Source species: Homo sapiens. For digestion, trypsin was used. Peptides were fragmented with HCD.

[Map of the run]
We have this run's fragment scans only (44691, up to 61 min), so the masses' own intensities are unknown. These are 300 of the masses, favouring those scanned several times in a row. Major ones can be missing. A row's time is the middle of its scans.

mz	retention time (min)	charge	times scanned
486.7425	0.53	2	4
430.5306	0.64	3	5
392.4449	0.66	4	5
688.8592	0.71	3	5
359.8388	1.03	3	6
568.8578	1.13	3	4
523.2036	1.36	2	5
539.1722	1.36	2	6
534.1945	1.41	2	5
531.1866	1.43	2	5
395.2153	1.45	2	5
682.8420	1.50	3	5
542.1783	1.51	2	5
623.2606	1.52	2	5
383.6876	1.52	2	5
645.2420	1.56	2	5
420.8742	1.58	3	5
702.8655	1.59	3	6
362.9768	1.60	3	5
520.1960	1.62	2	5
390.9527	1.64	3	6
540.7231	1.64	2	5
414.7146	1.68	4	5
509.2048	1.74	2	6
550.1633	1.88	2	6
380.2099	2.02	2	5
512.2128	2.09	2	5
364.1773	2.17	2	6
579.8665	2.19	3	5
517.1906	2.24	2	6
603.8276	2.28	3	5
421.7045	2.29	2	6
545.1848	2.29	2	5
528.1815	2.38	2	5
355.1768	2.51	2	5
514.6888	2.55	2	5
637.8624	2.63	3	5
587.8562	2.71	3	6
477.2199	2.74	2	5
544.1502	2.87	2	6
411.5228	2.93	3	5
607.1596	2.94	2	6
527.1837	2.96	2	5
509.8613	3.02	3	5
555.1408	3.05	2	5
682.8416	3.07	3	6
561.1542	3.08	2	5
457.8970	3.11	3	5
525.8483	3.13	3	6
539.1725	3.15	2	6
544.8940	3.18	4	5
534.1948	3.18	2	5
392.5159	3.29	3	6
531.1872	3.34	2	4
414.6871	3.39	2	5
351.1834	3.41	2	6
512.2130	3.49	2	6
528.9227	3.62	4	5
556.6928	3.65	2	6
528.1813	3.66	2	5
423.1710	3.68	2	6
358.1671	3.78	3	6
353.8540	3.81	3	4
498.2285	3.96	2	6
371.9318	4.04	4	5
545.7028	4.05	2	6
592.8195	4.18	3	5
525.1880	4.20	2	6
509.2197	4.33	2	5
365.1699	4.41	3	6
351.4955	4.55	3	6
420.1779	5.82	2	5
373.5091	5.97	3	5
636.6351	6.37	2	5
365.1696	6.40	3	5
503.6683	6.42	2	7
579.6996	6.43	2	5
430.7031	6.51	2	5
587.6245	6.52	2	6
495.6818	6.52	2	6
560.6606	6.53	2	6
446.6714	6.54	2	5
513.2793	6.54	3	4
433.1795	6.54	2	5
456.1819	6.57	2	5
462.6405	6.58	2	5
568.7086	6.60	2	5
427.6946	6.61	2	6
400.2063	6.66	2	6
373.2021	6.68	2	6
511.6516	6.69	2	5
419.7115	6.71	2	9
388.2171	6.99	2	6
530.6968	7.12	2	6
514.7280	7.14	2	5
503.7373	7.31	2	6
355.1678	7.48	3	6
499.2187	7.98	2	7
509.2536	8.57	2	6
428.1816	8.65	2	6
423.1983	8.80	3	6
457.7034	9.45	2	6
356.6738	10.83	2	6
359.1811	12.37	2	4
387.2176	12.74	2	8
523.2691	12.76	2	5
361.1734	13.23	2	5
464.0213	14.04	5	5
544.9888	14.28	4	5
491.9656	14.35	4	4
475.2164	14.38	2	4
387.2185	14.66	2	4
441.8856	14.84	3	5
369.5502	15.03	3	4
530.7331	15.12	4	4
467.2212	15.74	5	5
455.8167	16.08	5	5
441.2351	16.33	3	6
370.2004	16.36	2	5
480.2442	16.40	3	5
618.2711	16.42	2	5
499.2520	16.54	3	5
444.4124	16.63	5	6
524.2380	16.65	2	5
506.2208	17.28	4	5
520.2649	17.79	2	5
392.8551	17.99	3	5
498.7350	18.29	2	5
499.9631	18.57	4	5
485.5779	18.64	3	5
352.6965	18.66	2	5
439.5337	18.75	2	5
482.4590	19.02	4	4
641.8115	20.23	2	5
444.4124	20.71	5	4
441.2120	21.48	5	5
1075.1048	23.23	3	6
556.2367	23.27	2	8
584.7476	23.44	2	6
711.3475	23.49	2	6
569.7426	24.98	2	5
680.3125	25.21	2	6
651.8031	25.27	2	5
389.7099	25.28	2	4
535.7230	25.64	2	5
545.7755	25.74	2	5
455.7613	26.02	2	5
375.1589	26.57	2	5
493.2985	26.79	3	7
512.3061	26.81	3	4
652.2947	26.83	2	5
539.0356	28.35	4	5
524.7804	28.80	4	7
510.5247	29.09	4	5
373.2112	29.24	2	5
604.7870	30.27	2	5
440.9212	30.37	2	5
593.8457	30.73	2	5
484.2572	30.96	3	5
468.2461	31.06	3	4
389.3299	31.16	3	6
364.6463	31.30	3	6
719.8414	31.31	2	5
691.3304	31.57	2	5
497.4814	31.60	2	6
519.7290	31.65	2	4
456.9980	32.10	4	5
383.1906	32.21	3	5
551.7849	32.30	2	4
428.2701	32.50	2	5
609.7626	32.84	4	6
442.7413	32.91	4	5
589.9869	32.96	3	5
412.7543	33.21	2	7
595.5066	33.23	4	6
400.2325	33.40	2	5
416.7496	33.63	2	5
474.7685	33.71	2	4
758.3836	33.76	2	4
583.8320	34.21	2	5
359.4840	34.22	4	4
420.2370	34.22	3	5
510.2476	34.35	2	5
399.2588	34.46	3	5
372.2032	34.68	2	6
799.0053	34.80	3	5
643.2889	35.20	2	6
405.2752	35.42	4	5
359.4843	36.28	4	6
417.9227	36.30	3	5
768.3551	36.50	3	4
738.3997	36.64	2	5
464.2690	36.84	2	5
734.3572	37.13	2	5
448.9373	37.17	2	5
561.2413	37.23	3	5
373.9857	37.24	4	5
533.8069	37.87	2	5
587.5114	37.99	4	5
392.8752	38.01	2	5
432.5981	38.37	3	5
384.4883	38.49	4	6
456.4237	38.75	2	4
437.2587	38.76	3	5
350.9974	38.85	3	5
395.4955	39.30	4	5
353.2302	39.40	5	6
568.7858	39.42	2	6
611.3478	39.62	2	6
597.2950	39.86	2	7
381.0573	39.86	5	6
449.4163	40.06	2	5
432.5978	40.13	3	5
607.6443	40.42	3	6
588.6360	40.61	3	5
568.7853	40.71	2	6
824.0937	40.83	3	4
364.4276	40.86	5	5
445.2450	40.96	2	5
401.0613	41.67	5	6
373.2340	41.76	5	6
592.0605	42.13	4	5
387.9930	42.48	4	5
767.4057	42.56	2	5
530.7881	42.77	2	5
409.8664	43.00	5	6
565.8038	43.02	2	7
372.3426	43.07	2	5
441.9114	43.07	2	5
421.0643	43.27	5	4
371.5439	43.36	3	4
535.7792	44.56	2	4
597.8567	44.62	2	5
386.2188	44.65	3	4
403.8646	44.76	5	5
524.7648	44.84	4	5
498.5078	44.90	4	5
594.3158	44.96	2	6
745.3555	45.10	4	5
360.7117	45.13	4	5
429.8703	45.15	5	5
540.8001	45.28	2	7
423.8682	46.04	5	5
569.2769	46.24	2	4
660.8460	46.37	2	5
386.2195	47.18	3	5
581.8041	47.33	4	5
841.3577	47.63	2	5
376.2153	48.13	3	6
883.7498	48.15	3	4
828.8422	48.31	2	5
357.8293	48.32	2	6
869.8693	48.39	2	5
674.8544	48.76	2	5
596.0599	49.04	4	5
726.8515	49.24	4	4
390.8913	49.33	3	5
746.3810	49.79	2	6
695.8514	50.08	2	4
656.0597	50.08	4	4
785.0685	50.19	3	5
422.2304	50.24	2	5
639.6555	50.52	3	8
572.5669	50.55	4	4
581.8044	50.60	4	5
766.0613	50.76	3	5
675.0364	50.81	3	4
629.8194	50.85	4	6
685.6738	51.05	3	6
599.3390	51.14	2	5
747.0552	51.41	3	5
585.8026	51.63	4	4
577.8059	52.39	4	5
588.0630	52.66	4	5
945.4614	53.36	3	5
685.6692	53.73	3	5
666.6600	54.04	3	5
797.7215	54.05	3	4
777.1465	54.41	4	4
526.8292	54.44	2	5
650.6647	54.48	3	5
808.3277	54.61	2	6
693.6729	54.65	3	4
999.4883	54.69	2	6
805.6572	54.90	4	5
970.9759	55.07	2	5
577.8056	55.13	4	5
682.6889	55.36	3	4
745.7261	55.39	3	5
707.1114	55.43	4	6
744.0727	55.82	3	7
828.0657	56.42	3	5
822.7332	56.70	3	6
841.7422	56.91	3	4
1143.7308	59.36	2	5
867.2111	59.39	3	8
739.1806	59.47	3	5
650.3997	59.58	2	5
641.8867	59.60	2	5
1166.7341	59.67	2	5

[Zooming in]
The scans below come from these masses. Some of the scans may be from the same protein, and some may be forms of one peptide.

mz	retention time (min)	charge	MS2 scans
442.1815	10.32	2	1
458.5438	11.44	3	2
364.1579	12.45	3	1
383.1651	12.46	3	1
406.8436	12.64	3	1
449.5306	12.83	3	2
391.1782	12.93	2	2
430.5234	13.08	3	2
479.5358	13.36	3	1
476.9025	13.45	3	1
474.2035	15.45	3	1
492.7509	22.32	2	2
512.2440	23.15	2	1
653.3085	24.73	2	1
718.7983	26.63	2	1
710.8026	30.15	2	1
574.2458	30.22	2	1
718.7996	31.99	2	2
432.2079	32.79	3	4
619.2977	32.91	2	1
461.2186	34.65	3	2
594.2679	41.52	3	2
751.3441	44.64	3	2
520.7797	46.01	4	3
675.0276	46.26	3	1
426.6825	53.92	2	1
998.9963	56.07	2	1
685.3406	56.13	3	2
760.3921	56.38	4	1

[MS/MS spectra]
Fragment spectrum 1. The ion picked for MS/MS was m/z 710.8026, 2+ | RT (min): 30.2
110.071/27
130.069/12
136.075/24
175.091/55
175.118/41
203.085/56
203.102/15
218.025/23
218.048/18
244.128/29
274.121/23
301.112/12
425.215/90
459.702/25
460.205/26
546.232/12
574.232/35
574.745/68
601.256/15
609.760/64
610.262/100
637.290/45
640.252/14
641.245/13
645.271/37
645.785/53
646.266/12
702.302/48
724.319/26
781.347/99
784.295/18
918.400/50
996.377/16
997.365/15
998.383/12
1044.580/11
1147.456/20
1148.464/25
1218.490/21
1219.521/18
Best match: MAAGGDHGSPDSYR - firm
Interpreted peaks:
| m/z | ion |
|---|---|
| 110.071 | imm H |
| 136.075 | imm Y |
| 175.091 | a2+ |
| 175.118 | y1+ |
| 203.085 | b2+ |
| 274.121 | b3+ |
| 301.112 | int. AGGD |
| 425.215 | y3+ |
| 459.702 | y8++ |
| 460.205 | y8++ 13C |
| 574.232 | y11++ |
| 601.256 | y12-NH3++ |
| 609.760 | y12++ |
| 637.290 | y5+ |
| 640.252 | b7+ |
| 645.271 | y13++ |
| 724.319 | y6+ |
| 781.347 | y7+ |
| 784.295 | b9+ |
| 918.400 | y8+ |
| 996.377 | b11+ |
| 1147.456 | y11+ |
| 1148.464 | y11+ 13C |
| 1218.490 | y12+ |

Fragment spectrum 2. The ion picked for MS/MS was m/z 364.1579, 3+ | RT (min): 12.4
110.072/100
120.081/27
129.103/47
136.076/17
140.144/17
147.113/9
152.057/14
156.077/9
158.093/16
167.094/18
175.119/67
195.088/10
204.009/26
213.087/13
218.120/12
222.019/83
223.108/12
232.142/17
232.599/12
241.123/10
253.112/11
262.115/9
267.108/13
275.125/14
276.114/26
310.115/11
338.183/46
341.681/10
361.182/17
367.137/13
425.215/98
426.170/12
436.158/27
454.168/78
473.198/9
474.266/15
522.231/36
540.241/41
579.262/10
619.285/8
Relative to scan 1, this peptide measures about 330.14 Da lighter. Recurring here: that scan's y1+ and y3+. Moved by the same mass: that scan's b7+ to 310.115 (b3+ here).
Best match: GDHGSPDSYR - firm
Interpreted peaks:
| m/z | ion |
|---|---|
| 110.072 | imm H |
| 136.076 | imm Y |
| 158.093 | y1-NH3+ |
| 167.094 | int. HG-CO |
| 175.119 | y1+ |
| 195.088 | int. HG |
| 213.087 | int. PD |
| 267.108 | b6-H2O++ |
| 276.114 | b6++ |
| 310.115 | b3+ |
| 338.183 | y2+ |
| 367.137 | b4+ |
| 425.215 | y3+ |
| 426.170 | a5+ |
| 436.158 | b5-H2O+ |
| 454.168 | b5+ |
| 522.231 | y4-H2O+ |
| 540.241 | y4+ |
| 619.285 | y5-H2O+ |

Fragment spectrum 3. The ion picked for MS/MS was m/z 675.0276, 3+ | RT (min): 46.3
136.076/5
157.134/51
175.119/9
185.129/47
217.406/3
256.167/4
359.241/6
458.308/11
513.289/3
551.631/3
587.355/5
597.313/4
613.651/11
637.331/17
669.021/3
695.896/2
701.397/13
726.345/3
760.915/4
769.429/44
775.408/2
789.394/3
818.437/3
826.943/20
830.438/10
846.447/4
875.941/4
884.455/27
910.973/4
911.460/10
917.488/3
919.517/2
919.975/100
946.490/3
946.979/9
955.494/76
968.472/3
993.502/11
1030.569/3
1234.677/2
Best match: LAADDFRLKYENEVALR - firm
Interpreted peaks:
| m/z | ion |
|---|---|
| 136.076 | imm Y |
| 157.134 | a2+ |
| 175.119 | y1+ |
| 185.129 | b2+ |
| 256.167 | b3+ |
| 359.241 | y3+ |
| 458.308 | y4+ |
| 587.355 | y5+ |
| 613.651 | y15+++ |
| 637.331 | y16+++ |
| 669.021 | precursor-H2O+++ |
| 695.896 | y11++ |
| 701.397 | y6+ |
| 760.915 | y12-NH3++ |
| 769.429 | y12++ |
| 789.394 | b7+ |
| 818.437 | y13-NH3++ |
| 826.943 | y13++ |
| 830.438 | y7+ |
| 875.941 | y14-NH3++ |
| 884.455 | y14++ |
| 910.973 | y15-H2O++ |
| 911.460 | y15-NH3++ |
| 919.975 | y15++ |
| 946.490 | y16-H2O++ |
| 946.979 | y16-NH3++ |
| 955.494 | y16++ |
| 993.502 | y8+ |
| 1030.569 | b9+ |
| 1234.677 | y10+ |

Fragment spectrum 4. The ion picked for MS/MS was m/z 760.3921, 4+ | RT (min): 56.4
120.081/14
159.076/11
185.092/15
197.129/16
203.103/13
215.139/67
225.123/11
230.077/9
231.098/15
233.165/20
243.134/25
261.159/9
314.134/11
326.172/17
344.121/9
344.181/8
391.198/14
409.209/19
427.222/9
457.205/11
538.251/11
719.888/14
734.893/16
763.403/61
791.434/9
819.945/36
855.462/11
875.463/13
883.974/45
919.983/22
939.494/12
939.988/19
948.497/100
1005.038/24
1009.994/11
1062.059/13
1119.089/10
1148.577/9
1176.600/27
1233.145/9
Best match: ELTTEIDNNIEQISSYK[+57.0215]SEITELRR - speculative or ELTTEIDNNIEQISSYKSE[+57.0215]ITELRR - speculative or ELTTEIDNNIEQISSYKSEITE[+57.0215]LRR - speculative
Interpreted peaks (best match):
| m/z | ion |
|---|---|
| 185.092 | int. TT-H2O |
| 203.103 | int. TT |
| 215.139 | a2+ |
| 225.123 | b2-H2O+ |
| 230.077 | int. DN |
| 231.098 | int. TE |
| 243.134 | b2+ |
| 326.172 | b3-H2O+ |
| 344.121 | int. DNN |
| 344.181 | b3+ |
| 427.222 | b4-H2O+ |
| 457.205 | int. IDNN |
| 719.888 | y11++ |
| 763.403 | y12++ |
| 819.945 | y13++ |
| 875.463 | y14-NH3++ |
| 883.974 | y14++ |
| 939.494 | y15-H2O++ |
| 939.988 | y15-NH3++ |
| 948.497 | y15++ |
| 1005.038 | y16++ |
| 1062.059 | y17++ |
| 1119.089 | y18++ |
| 1176.600 | y19++ |
| 1233.145 | y20++ |

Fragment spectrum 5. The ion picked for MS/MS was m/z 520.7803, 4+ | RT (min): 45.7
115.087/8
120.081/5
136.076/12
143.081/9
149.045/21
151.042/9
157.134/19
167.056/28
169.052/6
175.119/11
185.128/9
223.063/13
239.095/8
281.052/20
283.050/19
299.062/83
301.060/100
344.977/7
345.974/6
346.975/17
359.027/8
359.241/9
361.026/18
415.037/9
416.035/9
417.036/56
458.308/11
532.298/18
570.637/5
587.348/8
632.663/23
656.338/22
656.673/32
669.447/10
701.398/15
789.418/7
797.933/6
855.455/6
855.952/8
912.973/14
Best match: LAADDFRLK[+57.0215]YENEVALR - speculative or LAADDFRLKYE[+57.0215]NEVALR - speculative
Interpreted peaks (best match):
| m/z | ion |
|---|---|
| 120.081 | imm F |
| 136.076 | imm Y |
| 157.134 | a2+ |
| 175.119 | y1+ |
| 185.128 | b2+ |
| 359.241 | y3+ |
| 458.308 | y4+ |
| 532.298 | y12+++ |
| 570.637 | y13+++ |
| 587.348 | y5+ |
| 632.663 | y15+++ |
| 656.338 | y16+++ |
| 656.673 | y16+++ 13C |
| 701.398 | y6+ |
| 789.418 | y12-NH3++ |
| 797.933 | y12++ |
| 855.455 | y13++ |
| 855.952 | y13++ 13C |
| 912.973 | y14++ |

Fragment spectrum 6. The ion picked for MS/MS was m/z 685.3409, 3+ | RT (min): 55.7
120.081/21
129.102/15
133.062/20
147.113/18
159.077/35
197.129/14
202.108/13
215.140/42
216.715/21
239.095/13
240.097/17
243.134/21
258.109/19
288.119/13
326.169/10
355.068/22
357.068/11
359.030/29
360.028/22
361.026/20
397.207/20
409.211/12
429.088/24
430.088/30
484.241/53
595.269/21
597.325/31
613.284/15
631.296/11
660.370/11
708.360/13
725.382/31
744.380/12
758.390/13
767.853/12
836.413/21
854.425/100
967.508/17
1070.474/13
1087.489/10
Best match: ELTTE[+57.0215]IDNNIEQISSYK - fair
Interpreted peaks:
| m/z | ion |
|---|---|
| 129.102 | y1-H2O+ |
| 147.113 | y1+ |
| 215.140 | a2+ |
| 240.097 | int. EQ-H2O |
| 243.134 | b2+ |
| 258.109 | int. EQ |
| 288.119 | int. TE[+57.0215] |
| 326.169 | b3-H2O+ |
| 397.207 | y3+ |
| 484.241 | y4+ |
| 597.325 | y5+ |
| 613.284 | b5-H2O+ |
| 631.296 | b5+ |
| 708.360 | y6-NH3+ |
| 725.382 | y6+ |
| 744.380 | b6+ |
| 836.413 | y7-H2O+ |
| 854.425 | y7+ |
| 967.508 | y8+ |
| 1087.489 | b9+ |

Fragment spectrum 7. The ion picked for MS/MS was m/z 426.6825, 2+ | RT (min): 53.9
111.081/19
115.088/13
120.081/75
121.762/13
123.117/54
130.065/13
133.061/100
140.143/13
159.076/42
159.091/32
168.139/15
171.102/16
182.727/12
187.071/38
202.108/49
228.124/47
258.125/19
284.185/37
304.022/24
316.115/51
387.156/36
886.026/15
Best match: DAEAWFN - good
Interpreted peaks:
| m/z | ion |
|---|---|
| 120.081 | imm F |
| 133.061 | y1+ |
| 159.076 | a2+ |
| 159.091 | imm W |
| 187.071 | b2+ |
| 258.125 | int. AW |
| 316.115 | b3+ |
| 387.156 | b4+ |

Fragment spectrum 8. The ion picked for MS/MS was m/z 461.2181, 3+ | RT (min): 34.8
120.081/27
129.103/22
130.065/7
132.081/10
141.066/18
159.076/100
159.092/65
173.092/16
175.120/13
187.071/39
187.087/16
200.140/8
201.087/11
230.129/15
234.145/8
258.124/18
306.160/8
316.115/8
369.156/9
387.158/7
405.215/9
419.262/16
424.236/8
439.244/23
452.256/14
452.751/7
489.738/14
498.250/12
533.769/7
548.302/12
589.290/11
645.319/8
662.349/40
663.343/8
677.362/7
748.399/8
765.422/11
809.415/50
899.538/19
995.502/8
Compared with scan 7, the neutral mass is about 529.28 Da heavier. Shared peaks include scan 7's b2+ and b3+. Moved by the same mass: scan 7's y1+ to 662.349 (y5+ here).
Best match: DAEAWFNEK[+57.0215]SK - good
Interpreted peaks:
| m/z | ion |
|---|---|
| 120.081 | imm F |
| 129.103 | y1-H2O+ |
| 159.076 | a2+ |
| 159.092 | imm W |
| 173.092 | int. AE-CO |
| 187.071 | b2+ |
| 201.087 | int. AE |
| 230.129 | int. AW-CO |
| 234.145 | y2+ |
| 258.124 | int. AW |
| 316.115 | b3+ |
| 405.215 | y6++ |
| 419.262 | y3+ |
| 489.738 | y7-NH3++ |
| 498.250 | y7++ |
| 533.769 | y8++ |
| 548.302 | y4+ |
| 589.290 | y9-H2O++ |
| 645.319 | y5-NH3+ |
| 662.349 | y5+ |
| 809.415 | y6+ |
| 995.502 | y7+ |

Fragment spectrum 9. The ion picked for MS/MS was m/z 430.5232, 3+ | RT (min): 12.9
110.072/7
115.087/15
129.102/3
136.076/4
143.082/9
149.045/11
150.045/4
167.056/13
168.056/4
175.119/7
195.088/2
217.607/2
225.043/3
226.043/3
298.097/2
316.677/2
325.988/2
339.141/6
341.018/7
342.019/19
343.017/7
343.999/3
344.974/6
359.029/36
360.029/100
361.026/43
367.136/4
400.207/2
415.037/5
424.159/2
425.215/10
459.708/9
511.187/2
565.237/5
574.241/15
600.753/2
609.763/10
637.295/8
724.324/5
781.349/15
Compared with scan 1, the neutral mass is about 131.04 Da lighter. The peaks in common include that scan's y1+, y3+, y5+, y6+, y7+, y8++, y11++ and y12++. Shifted by that mass: that scan's b3+ to 143.082 (b2+ here).
Best match: AAGGDHGSPDSYR - firm
Interpreted peaks:
| m/z | ion |
|---|---|
| 110.072 | imm H |
| 115.087 | a2+ |
| 136.076 | imm Y |
| 143.082 | b2+ |
| 175.119 | y1+ |
| 367.136 | int. GGDH |
| 425.215 | y3+ |
| 459.708 | y8++ |
| 565.237 | y11-H2O++ |
| 574.241 | y11++ |
| 600.753 | y12-H2O++ |
| 609.763 | y12++ |
| 637.295 | y5+ |
| 724.324 | y6+ |
| 781.349 | y7+ |

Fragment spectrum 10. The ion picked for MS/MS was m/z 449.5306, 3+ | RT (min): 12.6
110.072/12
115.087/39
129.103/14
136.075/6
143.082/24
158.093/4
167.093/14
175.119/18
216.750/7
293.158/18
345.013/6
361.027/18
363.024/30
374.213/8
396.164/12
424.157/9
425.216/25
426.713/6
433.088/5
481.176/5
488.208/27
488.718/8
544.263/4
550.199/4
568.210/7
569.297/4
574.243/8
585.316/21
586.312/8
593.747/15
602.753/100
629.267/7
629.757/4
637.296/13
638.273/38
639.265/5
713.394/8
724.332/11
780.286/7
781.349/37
Compared with scan 9, this peptide measures about 57.02 Da heavier. Shared peaks include that scan's b2+, y1+, y3+, y5+, y6+ and y7+. Moved by the same mass, divided by the ion's charge: scan 9's y11++ to 602.753, y12++ to 638.273.
Best match: AAGGDH[+57.0215]GSPDSYR - tentative or AAGGD[+57.0215]HGSPDSYR - speculative
Interpreted peaks (best match):
| m/z | ion |
|---|---|
| 110.072 | imm H |
| 115.087 | a2+ |
| 136.075 | imm Y |
| 143.082 | b2+ |
| 158.093 | y1-NH3+ |
| 175.119 | y1+ |
| 424.157 | int. GGDH[+57.0215] |
| 425.216 | y3+ |
| 574.243 | y10++ |
| 593.747 | y11-H2O++ |
| 602.753 | y11++ |
| 629.267 | y12-H2O++ |
| 629.757 | y12-NH3++ |
| 637.296 | y5+ |
| 638.273 | y12++ |
| 724.332 | y6+ |
| 781.349 | y7+ |

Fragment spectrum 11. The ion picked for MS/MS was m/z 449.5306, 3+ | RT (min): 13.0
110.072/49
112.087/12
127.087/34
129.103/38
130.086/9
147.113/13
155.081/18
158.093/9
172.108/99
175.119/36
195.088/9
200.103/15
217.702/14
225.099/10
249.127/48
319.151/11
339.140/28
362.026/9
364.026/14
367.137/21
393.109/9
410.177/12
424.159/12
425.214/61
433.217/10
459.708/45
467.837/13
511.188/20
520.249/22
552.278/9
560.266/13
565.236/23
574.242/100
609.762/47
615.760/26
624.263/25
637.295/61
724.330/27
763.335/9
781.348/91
Compared with scan 9, the neutral mass is about 57.02 Da heavier. The peaks in common include scan 9's y1+, y3+, y5+, y6+, y7+, y8++, y11++ and y12++. Shifted by that mass: scan 9's b2+ to 200.103.
Best match: [+57.0215]-AAGGDHGSPDSYR - fair
Interpreted peaks:
| m/z | ion |
|---|---|
| 110.072 | imm H |
| 112.087 | imm R-NH3 |
| 158.093 | y1-NH3+ |
| 172.108 | a2+ |
| 175.119 | y1+ |
| 195.088 | int. HG |
| 200.103 | b2+ |
| 319.151 | y5++ |
| 367.137 | int. GGDH |
| 425.214 | y3+ |
| 459.708 | y8++ |
| 565.236 | y11-H2O++ |
| 574.242 | y11++ |
| 609.762 | y12++ |
| 637.295 | y5+ |
| 724.330 | y6+ |
| 763.335 | y7-H2O+ |
| 781.348 | y7+ |

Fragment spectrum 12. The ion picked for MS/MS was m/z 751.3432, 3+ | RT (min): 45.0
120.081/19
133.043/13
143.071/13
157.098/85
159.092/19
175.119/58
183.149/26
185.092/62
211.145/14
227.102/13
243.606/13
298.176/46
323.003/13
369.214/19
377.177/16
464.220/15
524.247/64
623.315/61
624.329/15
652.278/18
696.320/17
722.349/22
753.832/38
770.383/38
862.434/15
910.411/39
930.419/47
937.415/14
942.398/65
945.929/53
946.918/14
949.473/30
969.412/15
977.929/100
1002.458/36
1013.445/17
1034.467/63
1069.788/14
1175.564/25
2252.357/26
Best match: no peptide assigned

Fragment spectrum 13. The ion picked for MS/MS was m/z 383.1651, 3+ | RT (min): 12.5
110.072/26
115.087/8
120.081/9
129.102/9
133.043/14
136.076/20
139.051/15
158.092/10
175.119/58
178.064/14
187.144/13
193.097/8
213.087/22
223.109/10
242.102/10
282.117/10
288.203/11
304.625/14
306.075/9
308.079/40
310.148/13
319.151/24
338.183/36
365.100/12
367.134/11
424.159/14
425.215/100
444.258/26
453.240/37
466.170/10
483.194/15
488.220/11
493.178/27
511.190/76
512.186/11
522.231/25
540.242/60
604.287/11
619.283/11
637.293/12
Against scan 2, this peptide measures about 57.02 Da heavier. The peaks in common include that scan's y1+, y2+, y3+ and y4+. Shifted by that mass, divided by the ion's charge: scan 2's b3+ to 367.134 (b4+ here), b4+ to 424.159 (b5+ here), b5+ to 511.190 (b6+ here), b6++ to 304.625 (b7++ here).
Best match: GGDHGSPDSYR - firm
Interpreted peaks:
| m/z | ion |
|---|---|
| 110.072 | imm H |
| 136.076 | imm Y |
| 158.092 | y1-NH3+ |
| 175.119 | y1+ |
| 213.087 | int. PD |
| 304.625 | b7++ |
| 310.148 | y5-H2O++ |
| 319.151 | y5++ |
| 338.183 | y2+ |
| 367.134 | b4+ |
| 424.159 | b5+ |
| 425.215 | y3+ |
| 483.194 | a6+ |
| 493.178 | b6-H2O+ |
| 511.190 | b6+ |
| 522.231 | y4-H2O+ |
| 540.242 | y4+ |
| 619.283 | y5-H2O+ |
| 637.293 | y5+ |

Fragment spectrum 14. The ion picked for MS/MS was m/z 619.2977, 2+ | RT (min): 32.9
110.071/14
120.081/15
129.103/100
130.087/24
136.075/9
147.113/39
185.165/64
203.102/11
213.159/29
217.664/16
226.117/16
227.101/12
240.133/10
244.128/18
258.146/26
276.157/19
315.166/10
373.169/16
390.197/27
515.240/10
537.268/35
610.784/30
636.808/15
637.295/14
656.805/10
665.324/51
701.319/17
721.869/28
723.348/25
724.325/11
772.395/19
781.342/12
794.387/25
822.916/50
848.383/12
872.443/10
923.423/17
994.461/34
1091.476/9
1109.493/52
Best match: KDAEAWFNEK - firm
Interpreted peaks:
| m/z | ion |
|---|---|
| 120.081 | imm F |
| 129.103 | y1-H2O+ |
| 130.087 | y1-NH3+ |
| 147.113 | y1+ |
| 226.117 | b2-H2O+ |
| 227.101 | b2-NH3+ |
| 244.128 | b2+ |
| 258.146 | y2-H2O+ |
| 276.157 | y2+ |
| 315.166 | b3+ |
| 373.169 | y3-NH3+ |
| 390.197 | y3+ |
| 515.240 | b5+ |
| 537.268 | y4+ |
| 610.784 | precursor-NH3++ |
| 701.319 | b6+ |
| 723.348 | y5+ |
| 794.387 | y6+ |
| 848.383 | b7+ |
| 923.423 | y7+ |
| 994.461 | y8+ |
| 1091.476 | b9+ |
| 1109.493 | y9+ |

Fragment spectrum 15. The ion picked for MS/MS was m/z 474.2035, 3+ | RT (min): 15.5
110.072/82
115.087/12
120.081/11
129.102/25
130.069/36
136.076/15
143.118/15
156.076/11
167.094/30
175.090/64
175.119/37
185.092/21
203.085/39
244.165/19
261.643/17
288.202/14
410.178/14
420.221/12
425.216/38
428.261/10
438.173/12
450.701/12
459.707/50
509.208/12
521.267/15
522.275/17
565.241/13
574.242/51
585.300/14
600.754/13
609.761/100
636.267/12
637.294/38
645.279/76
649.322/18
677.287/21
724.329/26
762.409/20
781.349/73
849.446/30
Same neutral mass as scan 1, in a different charge state, but 15 min earlier. The peaks in common include scan 1's y3+, y5+, y6+, y7+, y8++, y11++, y12++ and y13++.
Best match: MAAGGDHGSPDSYR - firm
Interpreted peaks:
| m/z | ion |
|---|---|
| 110.072 | imm H |
| 136.076 | imm Y |
| 175.090 | a2+ |
| 175.119 | y1+ |
| 185.092 | int. SP |
| 203.085 | b2+ |
| 425.216 | y3+ |
| 450.701 | y8-H2O++ |
| 459.707 | y8++ |
| 565.241 | y11-H2O++ |
| 574.242 | y11++ |
| 600.754 | y12-H2O++ |
| 609.761 | y12++ |
| 637.294 | y5+ |
| 645.279 | y13++ |
| 724.329 | y6+ |
| 781.349 | y7+ |

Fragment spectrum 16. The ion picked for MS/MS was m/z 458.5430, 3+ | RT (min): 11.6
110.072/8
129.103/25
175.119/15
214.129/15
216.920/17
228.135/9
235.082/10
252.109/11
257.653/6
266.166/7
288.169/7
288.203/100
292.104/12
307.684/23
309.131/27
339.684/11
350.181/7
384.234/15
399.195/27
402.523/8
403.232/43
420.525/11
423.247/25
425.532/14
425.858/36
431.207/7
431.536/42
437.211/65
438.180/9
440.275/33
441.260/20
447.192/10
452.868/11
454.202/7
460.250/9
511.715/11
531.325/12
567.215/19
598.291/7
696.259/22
Best match: [+57.0215]-NHEEEM[+15.9949]KDLR - tentative or NH[+57.0215]EEEM[+15.9949]KDLR - speculative
Interpreted peaks (best match):
| m/z | ion |
|---|---|
| 110.072 | imm H |
| 175.119 | y1+ |
| 257.653 | y4-NH3++ |
| 266.166 | y4++ |
| 288.203 | y2+ |
| 292.104 | b2-NH3+ |
| 307.684 | y5-CH4SO++ |
| 309.131 | b2+ |
| 339.684 | y5++ |
| 403.232 | y3+ |
| 437.211 | precursor-CH4SO+++ |
| 452.868 | precursor-NH3+++ |
| 531.325 | y4+ |
| 567.215 | b4+ |
| 696.259 | b5+ |

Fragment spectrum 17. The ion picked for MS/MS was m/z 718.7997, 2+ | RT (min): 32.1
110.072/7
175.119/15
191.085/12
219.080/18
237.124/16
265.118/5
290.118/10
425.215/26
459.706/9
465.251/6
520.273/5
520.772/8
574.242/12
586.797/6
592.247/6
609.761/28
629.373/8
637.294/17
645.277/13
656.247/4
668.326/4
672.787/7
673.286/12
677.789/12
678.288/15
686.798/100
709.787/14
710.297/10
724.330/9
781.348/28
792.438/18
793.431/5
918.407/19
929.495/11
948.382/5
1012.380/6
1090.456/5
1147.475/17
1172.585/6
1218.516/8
Relative to scan 1, the neutral mass is about 15.99 Da heavier. The peaks in common include that scan's y7+, y8+, y8++, y11+, y11++, y12+, y12++ and y13++. Moved by the same mass: scan 1's b2+ to 219.080, b3+ to 290.118, b7+ to 656.247, b11+ to 1012.380.
Best match: M[+15.9949]AAGGDHGSPDSYR - firm
Interpreted peaks:
| m/z | ion |
|---|---|
| 110.072 | imm H |
| 175.119 | y1+ |
| 191.085 | a2+ |
| 219.080 | b2+ |
| 290.118 | b3+ |
| 425.215 | y3+ |
| 459.706 | y8++ |
| 574.242 | y11++ |
| 592.247 | b7-CH4SO+ |
| 609.761 | y12++ |
| 637.294 | y5+ |
| 645.277 | y13++ |
| 656.247 | b7+ |
| 686.798 | precursor-CH4SO++ |
| 709.787 | precursor-H2O++ |
| 724.330 | y6+ |
| 781.348 | y7+ |
| 918.407 | y8+ |
| 948.382 | b11-CH4SO+ |
| 1012.380 | b11+ |
| 1090.456 | y10+ |
| 1147.475 | y11+ |
| 1218.516 | y12+ |

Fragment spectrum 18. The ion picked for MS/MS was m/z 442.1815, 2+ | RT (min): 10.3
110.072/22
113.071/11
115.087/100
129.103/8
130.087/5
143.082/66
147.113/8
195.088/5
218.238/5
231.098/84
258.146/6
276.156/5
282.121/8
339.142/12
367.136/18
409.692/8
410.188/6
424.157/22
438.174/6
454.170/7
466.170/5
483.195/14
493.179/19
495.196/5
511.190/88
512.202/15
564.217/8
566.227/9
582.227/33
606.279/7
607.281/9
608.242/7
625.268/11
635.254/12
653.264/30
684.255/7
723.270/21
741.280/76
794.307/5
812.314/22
Best match: AAGGDHGSPD - firm
Interpreted peaks:
| m/z | ion |
|---|---|
| 110.072 | imm H |
| 115.087 | a2+ |
| 143.082 | b2+ |
| 195.088 | int. HG |
| 231.098 | y2+ |
| 282.121 | int. HGS |
| 367.136 | int. GGDH |
| 512.202 | y5+ |
| 566.227 | b7+ |
| 625.268 | a8+ |
| 635.254 | b8-H2O+ |
| 653.264 | b8+ |
| 684.255 | y7+ |
| 723.270 | y8-H2O+ |
| 741.280 | y8+ |
| 794.307 | y9-H2O+ |
| 812.314 | y9+ |

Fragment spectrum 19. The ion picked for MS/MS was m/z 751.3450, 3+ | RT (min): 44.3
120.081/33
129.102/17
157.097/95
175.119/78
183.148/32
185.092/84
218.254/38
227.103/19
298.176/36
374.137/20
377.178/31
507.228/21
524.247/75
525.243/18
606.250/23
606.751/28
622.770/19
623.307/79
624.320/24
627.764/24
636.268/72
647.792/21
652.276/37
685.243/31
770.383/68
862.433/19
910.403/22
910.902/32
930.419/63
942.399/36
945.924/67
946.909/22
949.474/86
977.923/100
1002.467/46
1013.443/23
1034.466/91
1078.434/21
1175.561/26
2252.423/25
Best match: unidentified

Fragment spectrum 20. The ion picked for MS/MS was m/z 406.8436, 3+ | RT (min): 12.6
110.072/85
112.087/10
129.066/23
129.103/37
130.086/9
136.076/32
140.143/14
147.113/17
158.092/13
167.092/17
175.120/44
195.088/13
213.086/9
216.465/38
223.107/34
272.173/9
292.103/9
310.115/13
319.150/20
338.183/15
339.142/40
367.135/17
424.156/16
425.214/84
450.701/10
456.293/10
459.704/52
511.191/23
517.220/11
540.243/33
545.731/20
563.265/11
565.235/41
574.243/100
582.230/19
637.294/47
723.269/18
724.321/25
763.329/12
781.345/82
Compared with scan 13, the neutral mass is about 71.04 Da heavier. The peaks in common include that scan's y1+, y2+, y3+, y4+, y5+ and y5++. Shifted by that mass: scan 13's b6+ to 582.230 (b7+ here).
Best match: AGGDHGSPDSYR - firm
Interpreted peaks:
| m/z | ion |
|---|---|
| 110.072 | imm H |
| 112.087 | imm R-NH3 |
| 129.066 | b2+ |
| 136.076 | imm Y |
| 158.092 | a3+ |
| 167.092 | int. HG-CO |
| 175.120 | y1+ |
| 195.088 | int. HG |
| 213.086 | int. PD |
| 310.115 | int. GDH |
| 319.150 | y5++ |
| 338.183 | y2+ |
| 367.135 | int. GGDH |
| 425.214 | y3+ |
| 450.701 | y8-H2O++ |
| 459.704 | y8++ |
| 517.220 | y9++ |
| 540.243 | y4+ |
| 545.731 | y10++ |
| 565.235 | y11-H2O++ |
| 574.243 | y11++ |
| 582.230 | b7+ |
| 637.294 | y5+ |
| 724.321 | y6+ |
| 763.329 | y7-H2O+ |
| 781.345 | y7+ |

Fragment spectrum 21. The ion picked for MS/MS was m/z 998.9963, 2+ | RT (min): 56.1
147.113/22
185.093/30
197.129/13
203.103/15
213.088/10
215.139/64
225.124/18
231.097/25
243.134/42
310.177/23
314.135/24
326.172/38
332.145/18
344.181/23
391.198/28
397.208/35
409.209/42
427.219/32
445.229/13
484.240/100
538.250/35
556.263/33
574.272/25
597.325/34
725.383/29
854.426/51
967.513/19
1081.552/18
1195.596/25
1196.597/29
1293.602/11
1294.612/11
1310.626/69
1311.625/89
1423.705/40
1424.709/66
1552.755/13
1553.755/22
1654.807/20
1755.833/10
Best match: ELTTEIDNNIEQISSYK - firm
Interpreted peaks:
| m/z | ion |
|---|---|
| 147.113 | y1+ |
| 185.093 | int. TT-H2O |
| 203.103 | int. TT |
| 213.088 | int. TE-H2O |
| 215.139 | a2+ |
| 225.124 | b2-H2O+ |
| 231.097 | int. TE |
| 243.134 | b2+ |
| 310.177 | y2+ |
| 314.135 | int. TTE-H2O |
| 326.172 | b3-H2O+ |
| 332.145 | int. TTE |
| 344.181 | b3+ |
| 397.208 | y3+ |
| 427.219 | b4-H2O+ |
| 445.229 | b4+ |
| 484.240 | y4+ |
| 556.263 | b5-H2O+ |
| 574.272 | b5+ |
| 597.325 | y5+ |
| 725.383 | y6+ |
| 854.426 | y7+ |
| 967.513 | y8+ |
| 1081.552 | y9+ |
| 1195.596 | y10+ |
| 1196.597 | y10+ 13C |
| 1293.602 | y11-NH3+ |
| 1294.612 | y11-NH3+ 13C |
| 1310.626 | y11+ |
| 1311.625 | y11+ 13C |
| 1423.705 | y12+ |
| 1424.709 | y12+ 13C |
| 1552.755 | y13+ |
| 1553.755 | y13+ 13C |

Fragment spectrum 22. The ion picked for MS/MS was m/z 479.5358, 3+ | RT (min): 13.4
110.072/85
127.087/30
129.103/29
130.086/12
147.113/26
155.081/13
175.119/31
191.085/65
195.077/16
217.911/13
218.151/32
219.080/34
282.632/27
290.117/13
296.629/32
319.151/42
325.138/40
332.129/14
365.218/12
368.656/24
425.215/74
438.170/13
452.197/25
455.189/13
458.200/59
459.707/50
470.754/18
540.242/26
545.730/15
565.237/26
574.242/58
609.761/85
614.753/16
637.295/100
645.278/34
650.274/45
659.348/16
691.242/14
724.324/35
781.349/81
Same neutral mass as scan 17, at another charge, but 19 min earlier. Shared peaks include scan 17's y3+, y5+, y6+, y7+, y8++, y11++, y12++ and y13++.
Best match: M[+15.9949]AAGGDHGSPDSYR - firm
Interpreted peaks:
| m/z | ion |
|---|---|
| 110.072 | imm H |
| 155.081 | b2-CH4SO+ |
| 175.119 | y1+ |
| 191.085 | a2+ |
| 219.080 | b2+ |
| 290.117 | b3+ |
| 319.151 | y5++ |
| 425.215 | y3+ |
| 455.189 | b6-CH4SO+ |
| 458.200 | precursor-CH4SO+++ |
| 459.707 | y8++ |
| 540.242 | y4+ |
| 545.730 | y10++ |
| 565.237 | y11-H2O++ |
| 574.242 | y11++ |
| 609.761 | y12++ |
| 637.295 | y5+ |
| 645.278 | y13++ |
| 724.324 | y6+ |
| 781.349 | y7+ |

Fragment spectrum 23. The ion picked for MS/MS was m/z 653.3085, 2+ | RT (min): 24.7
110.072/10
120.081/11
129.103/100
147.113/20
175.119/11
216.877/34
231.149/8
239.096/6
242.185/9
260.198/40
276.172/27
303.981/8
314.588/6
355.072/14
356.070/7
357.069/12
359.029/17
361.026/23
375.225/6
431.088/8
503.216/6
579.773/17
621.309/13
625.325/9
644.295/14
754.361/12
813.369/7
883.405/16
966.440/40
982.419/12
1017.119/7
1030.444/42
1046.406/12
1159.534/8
Best match: FKM[+15.9949]EESYDLK - firm
Interpreted peaks:
| m/z | ion |
|---|---|
| 120.081 | imm F |
| 129.103 | y1-H2O+ |
| 147.113 | y1+ |
| 260.198 | y2+ |
| 276.172 | b2+ |
| 375.225 | y3+ |
| 579.773 | y9++ |
| 621.309 | precursor-CH4SO++ |
| 625.325 | y5+ |
| 644.295 | precursor-H2O++ |
| 754.361 | y6+ |
| 883.405 | y7+ |
| 966.440 | y8-CH4SO+ |
| 982.419 | b8-CH4SO+ |
| 1030.444 | y8+ |

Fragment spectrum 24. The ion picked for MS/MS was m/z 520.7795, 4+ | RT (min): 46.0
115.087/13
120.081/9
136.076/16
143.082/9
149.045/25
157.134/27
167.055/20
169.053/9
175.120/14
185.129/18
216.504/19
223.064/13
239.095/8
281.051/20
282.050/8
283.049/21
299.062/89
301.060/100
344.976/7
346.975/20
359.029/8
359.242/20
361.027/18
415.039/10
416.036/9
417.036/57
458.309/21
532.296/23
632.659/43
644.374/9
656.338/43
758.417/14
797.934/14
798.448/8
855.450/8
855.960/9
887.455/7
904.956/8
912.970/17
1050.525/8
Compared with scan 3, the neutral mass is about 57.03 Da heavier. Recurring here: scan 3's b2+, y1+, y3+ and y4+. Moved by the same mass, divided by the ion's charge: that scan's y5+ to 644.374, y6+ to 758.417, y7+ to 887.455, y8+ to 1050.525, y12++ to 797.934.
Best match: LAADDFRLKYENE[+57.0215]VALR - good
Interpreted peaks:
| m/z | ion |
|---|---|
| 120.081 | imm F |
| 136.076 | imm Y |
| 157.134 | a2+ |
| 175.120 | y1+ |
| 185.129 | b2+ |
| 359.242 | y3+ |
| 458.309 | y4+ |
| 532.296 | y12+++ |
| 632.659 | y15+++ |
| 644.374 | y5+ |
| 656.338 | y16+++ |
| 758.417 | y6+ |
| 797.934 | y12++ |
| 855.450 | y13++ |
| 887.455 | y7+ |
| 912.970 | y14++ |
| 1050.525 | y8+ |

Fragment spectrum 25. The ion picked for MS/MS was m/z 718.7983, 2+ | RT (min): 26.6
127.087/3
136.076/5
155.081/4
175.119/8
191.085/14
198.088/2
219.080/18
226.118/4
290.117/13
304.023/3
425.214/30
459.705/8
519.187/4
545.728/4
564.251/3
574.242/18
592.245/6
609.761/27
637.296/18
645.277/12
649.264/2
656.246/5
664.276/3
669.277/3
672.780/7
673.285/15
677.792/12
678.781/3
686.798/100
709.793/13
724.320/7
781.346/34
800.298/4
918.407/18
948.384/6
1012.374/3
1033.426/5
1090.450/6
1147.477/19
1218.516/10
Same precursor as scan 17, but 5 min earlier. Recurring here: scan 17's y8+, y8++, y10+, y11+, y11++, y12+, y12++ and y13++.
Best match: M[+15.9949]AAGGDHGSPDSYR - firm
Interpreted peaks:
| m/z | ion |
|---|---|
| 136.076 | imm Y |
| 155.081 | b2-CH4SO+ |
| 175.119 | y1+ |
| 191.085 | a2+ |
| 219.080 | b2+ |
| 226.118 | b3-CH4SO+ |
| 290.117 | b3+ |
| 425.214 | y3+ |
| 459.705 | y8++ |
| 519.187 | b6+ |
| 545.728 | y10++ |
| 574.242 | y11++ |
| 592.245 | b7-CH4SO+ |
| 609.761 | y12++ |
| 637.296 | y5+ |
| 645.277 | y13++ |
| 649.264 | b8-CH4SO+ |
| 656.246 | b7+ |
| 686.798 | precursor-CH4SO++ |
| 709.793 | precursor-H2O++ |
| 724.320 | y6+ |
| 781.346 | y7+ |
| 800.298 | b9+ |
| 918.407 | y8+ |
| 948.384 | b11-CH4SO+ |
| 1012.374 | b11+ |
| 1033.426 | y9+ |
| 1090.450 | y10+ |
| 1147.477 | y11+ |
| 1218.516 | y12+ |

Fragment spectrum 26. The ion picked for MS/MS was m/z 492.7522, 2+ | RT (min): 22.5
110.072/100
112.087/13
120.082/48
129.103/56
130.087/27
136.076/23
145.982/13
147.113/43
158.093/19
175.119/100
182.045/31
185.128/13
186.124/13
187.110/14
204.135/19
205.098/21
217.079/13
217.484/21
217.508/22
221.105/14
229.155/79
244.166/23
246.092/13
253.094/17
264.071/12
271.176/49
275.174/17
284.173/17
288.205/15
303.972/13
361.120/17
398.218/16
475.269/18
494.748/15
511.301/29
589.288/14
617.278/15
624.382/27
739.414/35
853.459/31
Best match: MNDILNHK - firm
Interpreted peaks:
| m/z | ion |
|---|---|
| 110.072 | imm H |
| 129.103 | y1-H2O+ |
| 130.087 | y1-NH3+ |
| 147.113 | y1+ |
| 246.092 | b2+ |
| 284.173 | y2+ |
| 361.120 | b3+ |
| 398.218 | y3+ |
| 511.301 | y4+ |
| 624.382 | y5+ |
| 739.414 | y6+ |
| 853.459 | y7+ |

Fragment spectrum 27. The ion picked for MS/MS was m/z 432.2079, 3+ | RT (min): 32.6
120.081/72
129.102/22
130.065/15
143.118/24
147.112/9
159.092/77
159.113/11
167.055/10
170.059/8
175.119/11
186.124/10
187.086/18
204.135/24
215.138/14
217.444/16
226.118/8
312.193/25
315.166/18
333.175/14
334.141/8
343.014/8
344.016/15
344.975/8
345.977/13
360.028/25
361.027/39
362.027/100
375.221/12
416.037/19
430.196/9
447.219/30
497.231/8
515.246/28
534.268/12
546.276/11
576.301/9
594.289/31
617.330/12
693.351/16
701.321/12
Against scan 14, the neutral mass is about 57.02 Da heavier. Recurring here: that scan's b3+, b5+, b6+ and y1+. Moved by the same mass: that scan's y2+ to 333.175, y3+ to 447.219, y4+ to 594.289.
Best match: KDAEAWFNE[+57.0215]K - tentative or KDAEAWFNEK[+57.0215] - speculative
Interpreted peaks (best match):
| m/z | ion |
|---|---|
| 120.081 | imm F |
| 129.102 | y1-H2O+ |
| 147.112 | y1+ |
| 159.092 | imm W |
| 226.118 | b2-H2O+ |
| 315.166 | b3+ |
| 333.175 | y2+ |
| 430.196 | y3-NH3+ |
| 447.219 | y3+ |
| 497.231 | b5-H2O+ |
| 515.246 | b5+ |
| 594.289 | y4+ |
| 701.321 | b6+ |

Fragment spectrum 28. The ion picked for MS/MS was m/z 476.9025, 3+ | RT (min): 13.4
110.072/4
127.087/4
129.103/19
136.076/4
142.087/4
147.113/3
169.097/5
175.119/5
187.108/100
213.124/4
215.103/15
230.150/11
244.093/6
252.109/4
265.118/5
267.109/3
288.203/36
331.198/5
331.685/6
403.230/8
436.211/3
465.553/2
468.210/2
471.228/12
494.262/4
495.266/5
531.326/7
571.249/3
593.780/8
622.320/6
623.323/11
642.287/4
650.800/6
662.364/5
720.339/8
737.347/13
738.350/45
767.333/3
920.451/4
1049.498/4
Best match: KNHEEEMKDLR - firm
Interpreted peaks:
| m/z | ion |
|---|---|
| 110.072 | imm H |
| 175.119 | y1+ |
| 288.203 | y2+ |
| 331.685 | y5++ |
| 403.230 | y3+ |
| 471.228 | precursor-NH3+++ |
| 531.326 | y4+ |
| 571.249 | b9++ |
| 593.780 | y9++ |
| 642.287 | y10-NH3++ |
| 650.800 | y10++ |
| 662.364 | y5+ |
| 767.333 | b6+ |
| 920.451 | y7+ |
| 1049.498 | y8+ |

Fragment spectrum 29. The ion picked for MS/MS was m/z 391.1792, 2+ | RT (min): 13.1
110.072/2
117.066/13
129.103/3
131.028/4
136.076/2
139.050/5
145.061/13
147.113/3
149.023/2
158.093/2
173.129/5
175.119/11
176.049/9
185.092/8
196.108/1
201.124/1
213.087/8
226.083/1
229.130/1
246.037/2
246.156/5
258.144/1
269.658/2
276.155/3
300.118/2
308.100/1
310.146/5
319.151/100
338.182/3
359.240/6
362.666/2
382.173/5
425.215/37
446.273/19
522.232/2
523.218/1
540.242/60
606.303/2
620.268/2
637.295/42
Against scan 2, the neutral mass is about 309.11 Da lighter. Shared peaks include scan 2's y1+, y2+, y3+ and y4+. Shifted by that mass: that scan's b5+ to 145.061 (b2+ here).
Best match: GSPDSYR - firm
Interpreted peaks:
| m/z | ion |
|---|---|
| 117.066 | a2+ |
| 136.076 | imm Y |
| 145.061 | b2+ |
| 158.093 | y1-NH3+ |
| 175.119 | y1+ |
| 185.092 | int. SP |
| 213.087 | int. PD |
| 300.118 | int. SPD |
| 310.146 | y5-H2O++ |
| 319.151 | y5++ |
| 338.182 | y2+ |
| 362.666 | y6++ |
| 382.173 | precursor-H2O++ |
| 425.215 | y3+ |
| 522.232 | y4-H2O+ |
| 523.218 | y4-NH3+ |
| 540.242 | y4+ |
| 620.268 | y5-NH3+ |
| 637.295 | y5+ |

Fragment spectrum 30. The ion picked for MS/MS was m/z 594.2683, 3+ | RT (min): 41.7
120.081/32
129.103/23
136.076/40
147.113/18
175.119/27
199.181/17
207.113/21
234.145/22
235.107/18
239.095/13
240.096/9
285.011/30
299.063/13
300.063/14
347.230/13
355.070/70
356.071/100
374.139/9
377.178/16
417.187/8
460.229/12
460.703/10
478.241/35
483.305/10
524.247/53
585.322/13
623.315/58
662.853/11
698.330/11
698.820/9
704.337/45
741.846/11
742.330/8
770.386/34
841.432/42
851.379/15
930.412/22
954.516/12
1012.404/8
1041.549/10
Best match: RYASPEM[+15.9949]C[+57.0215]FVFSDR - firm
Interpreted peaks:
| m/z | ion |
|---|---|
| 120.081 | imm F |
| 136.076 | imm Y |
| 175.119 | y1+ |
| 207.113 | int. YA-CO |
| 235.107 | int. YA |
| 374.139 | int. PEM[+15.9949] |
| 377.178 | y3+ |
| 417.187 | b7-H2O++ |
| 460.229 | b4-H2O+ |
| 478.241 | b4+ |
| 524.247 | y4+ |
| 623.315 | y5+ |
| 704.337 | b6+ |
| 770.386 | y6+ |
| 851.379 | b7+ |
| 930.412 | y7+ |

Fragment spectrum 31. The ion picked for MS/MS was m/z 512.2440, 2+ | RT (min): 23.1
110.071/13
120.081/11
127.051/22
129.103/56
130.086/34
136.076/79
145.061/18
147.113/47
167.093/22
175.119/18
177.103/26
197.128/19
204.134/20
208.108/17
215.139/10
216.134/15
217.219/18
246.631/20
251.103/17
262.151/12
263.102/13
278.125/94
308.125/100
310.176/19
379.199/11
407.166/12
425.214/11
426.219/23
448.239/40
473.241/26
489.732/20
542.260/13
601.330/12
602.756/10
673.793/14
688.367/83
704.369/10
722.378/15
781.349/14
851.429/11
Best match: [+57.0215]-DYSKYYK - tentative or D[+57.0215]YSKYYK - speculative
Interpreted peaks (best match):
| m/z | ion |
|---|---|
| 129.103 | y1-H2O+ |
| 130.086 | y1-NH3+ |
| 136.076 | imm Y |
| 145.061 | a1+ |
| 147.113 | y1+ |
| 216.134 | int. SK |
| 251.103 | int. YS |
| 308.125 | a2+ |
| 310.176 | y2+ |
| 379.199 | int. YSK |
| 426.219 | y6++ |
| 473.241 | y3+ |
| 542.260 | int. YSKY |
| 601.330 | y4+ |
| 688.367 | y5+ |
| 851.429 | y6+ |

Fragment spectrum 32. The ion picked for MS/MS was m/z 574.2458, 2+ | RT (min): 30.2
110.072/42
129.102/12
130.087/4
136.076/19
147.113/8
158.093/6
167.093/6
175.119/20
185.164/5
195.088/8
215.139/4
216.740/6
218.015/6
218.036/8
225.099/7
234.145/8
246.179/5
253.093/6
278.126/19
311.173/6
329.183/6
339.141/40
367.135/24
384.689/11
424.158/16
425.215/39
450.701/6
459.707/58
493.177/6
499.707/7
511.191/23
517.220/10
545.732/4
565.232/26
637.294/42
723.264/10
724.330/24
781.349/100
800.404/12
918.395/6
Same neutral mass as scan 13, in a different charge state, but 18 min later. Recurring here: that scan's b4+, b5+, b6+, y1+, y3+ and y5+.
Best match: GGDHGSPDSYR - firm
Interpreted peaks:
| m/z | ion |
|---|---|
| 110.072 | imm H |
| 136.076 | imm Y |
| 158.093 | y1-NH3+ |
| 167.093 | int. HG-CO |
| 175.119 | y1+ |
| 195.088 | int. HG |
| 225.099 | int. DH-CO |
| 253.093 | int. DH |
| 339.141 | a4+ |
| 367.135 | b4+ |
| 424.158 | b5+ |
| 425.215 | y3+ |
| 450.701 | y8-H2O++ |
| 459.707 | y8++ |
| 493.177 | b6-H2O+ |
| 511.191 | b6+ |
| 517.220 | y9++ |
| 545.732 | y10++ |
| 565.232 | precursor-H2O++ |
| 637.294 | y5+ |
| 723.264 | b8+ |
| 724.330 | y6+ |
| 781.349 | y7+ |

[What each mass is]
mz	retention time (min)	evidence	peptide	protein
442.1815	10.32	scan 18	AAGGDHGSPD	ADSL
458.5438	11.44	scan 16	[+57.0215]-NHEEEM[+15.9949]KDLR (only a guess)	KRT10 (or a close relative), a contaminant, if the peptide is right
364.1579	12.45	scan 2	GDHGSPDSYR	ADSL
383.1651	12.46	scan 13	GGDHGSPDSYR	ADSL
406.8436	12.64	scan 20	AGGDHGSPDSYR	ADSL
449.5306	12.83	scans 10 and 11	[+57.0215]-AAGGDHGSPDSYR (uncertain)	ADSL, if the peptide is right
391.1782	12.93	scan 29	GSPDSYR	ADSL
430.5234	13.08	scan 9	AAGGDHGSPDSYR	ADSL
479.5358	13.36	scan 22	M[+15.9949]AAGGDHGSPDSYR	ADSL
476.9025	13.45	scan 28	KNHEEEMKDLR	KRT10 (or a close relative), a contaminant
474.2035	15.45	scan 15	MAAGGDHGSPDSYR	ADSL
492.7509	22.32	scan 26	MNDILNHK	BLMH
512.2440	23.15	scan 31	[+57.0215]-DYSKYYK (site uncertain)	KRT10 (or a close relative), a contaminant
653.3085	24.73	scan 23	FKM[+15.9949]EESYDLK	SERPINB4
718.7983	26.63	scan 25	M[+15.9949]AAGGDHGSPDSYR	ADSL
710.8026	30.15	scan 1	MAAGGDHGSPDSYR	ADSL
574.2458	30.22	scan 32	GGDHGSPDSYR	ADSL
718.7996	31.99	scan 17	M[+15.9949]AAGGDHGSPDSYR	ADSL
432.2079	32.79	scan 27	KDAEAWFNE[+57.0215]K (uncertain)	KRT10 (or a close relative), a contaminant, if the peptide is right
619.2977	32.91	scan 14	KDAEAWFNEK	KRT10 (or a close relative), a contaminant
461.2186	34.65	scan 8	DAEAWFNEK[+57.0215]SK	KRT10 (or a close relative), a contaminant
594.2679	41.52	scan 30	RYASPEM[+15.9949]C[+57.0215]FVFSDR	ADSL
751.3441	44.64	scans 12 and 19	no label	-
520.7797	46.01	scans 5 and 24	LAADDFRLKYENE[+57.0215]VALR	KRT10 (or a close relative), a contaminant
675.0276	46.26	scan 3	LAADDFRLKYENEVALR	KRT10 (or a close relative), a contaminant
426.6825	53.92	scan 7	DAEAWFN	KRT10 (or a close relative), a contaminant
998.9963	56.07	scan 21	ELTTEIDNNIEQISSYK	KRT10 (or a close relative), a contaminant
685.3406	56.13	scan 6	ELTTE[+57.0215]IDNNIEQISSYK (uncertain)	KRT10 (or a close relative), a contaminant, if the peptide is right
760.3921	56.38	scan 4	ELTTEIDNNIEQISSYK[+57.0215]SEITELRR (only a guess)	KRT10 (or a close relative), a contaminant, if the peptide is right

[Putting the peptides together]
- Scans 1, 2, 9, 13, 15, 17, 18, 20, 22, 25, 29, 30 and 32: 8 peptides of Adenylosuccinate lyase (ADSL, P30566). These scans cover residues 1-14 and 20-33 of its 484 residues. Scans 10 and 11 may belong here too.
- Scans 3, 7, 8, 14, 21, 24, 28 and 31: 7 peptides of Keratin, type I cytoskeletal 10 (KRT10, P13645), a common contaminant. These scans cover residues 195-201, 229-245, 285-295 and 334-362 of its 584 residues. 2 of the peptides could also come from a close relative. Scans 4, 5, 6, 16 and 27 may belong here too.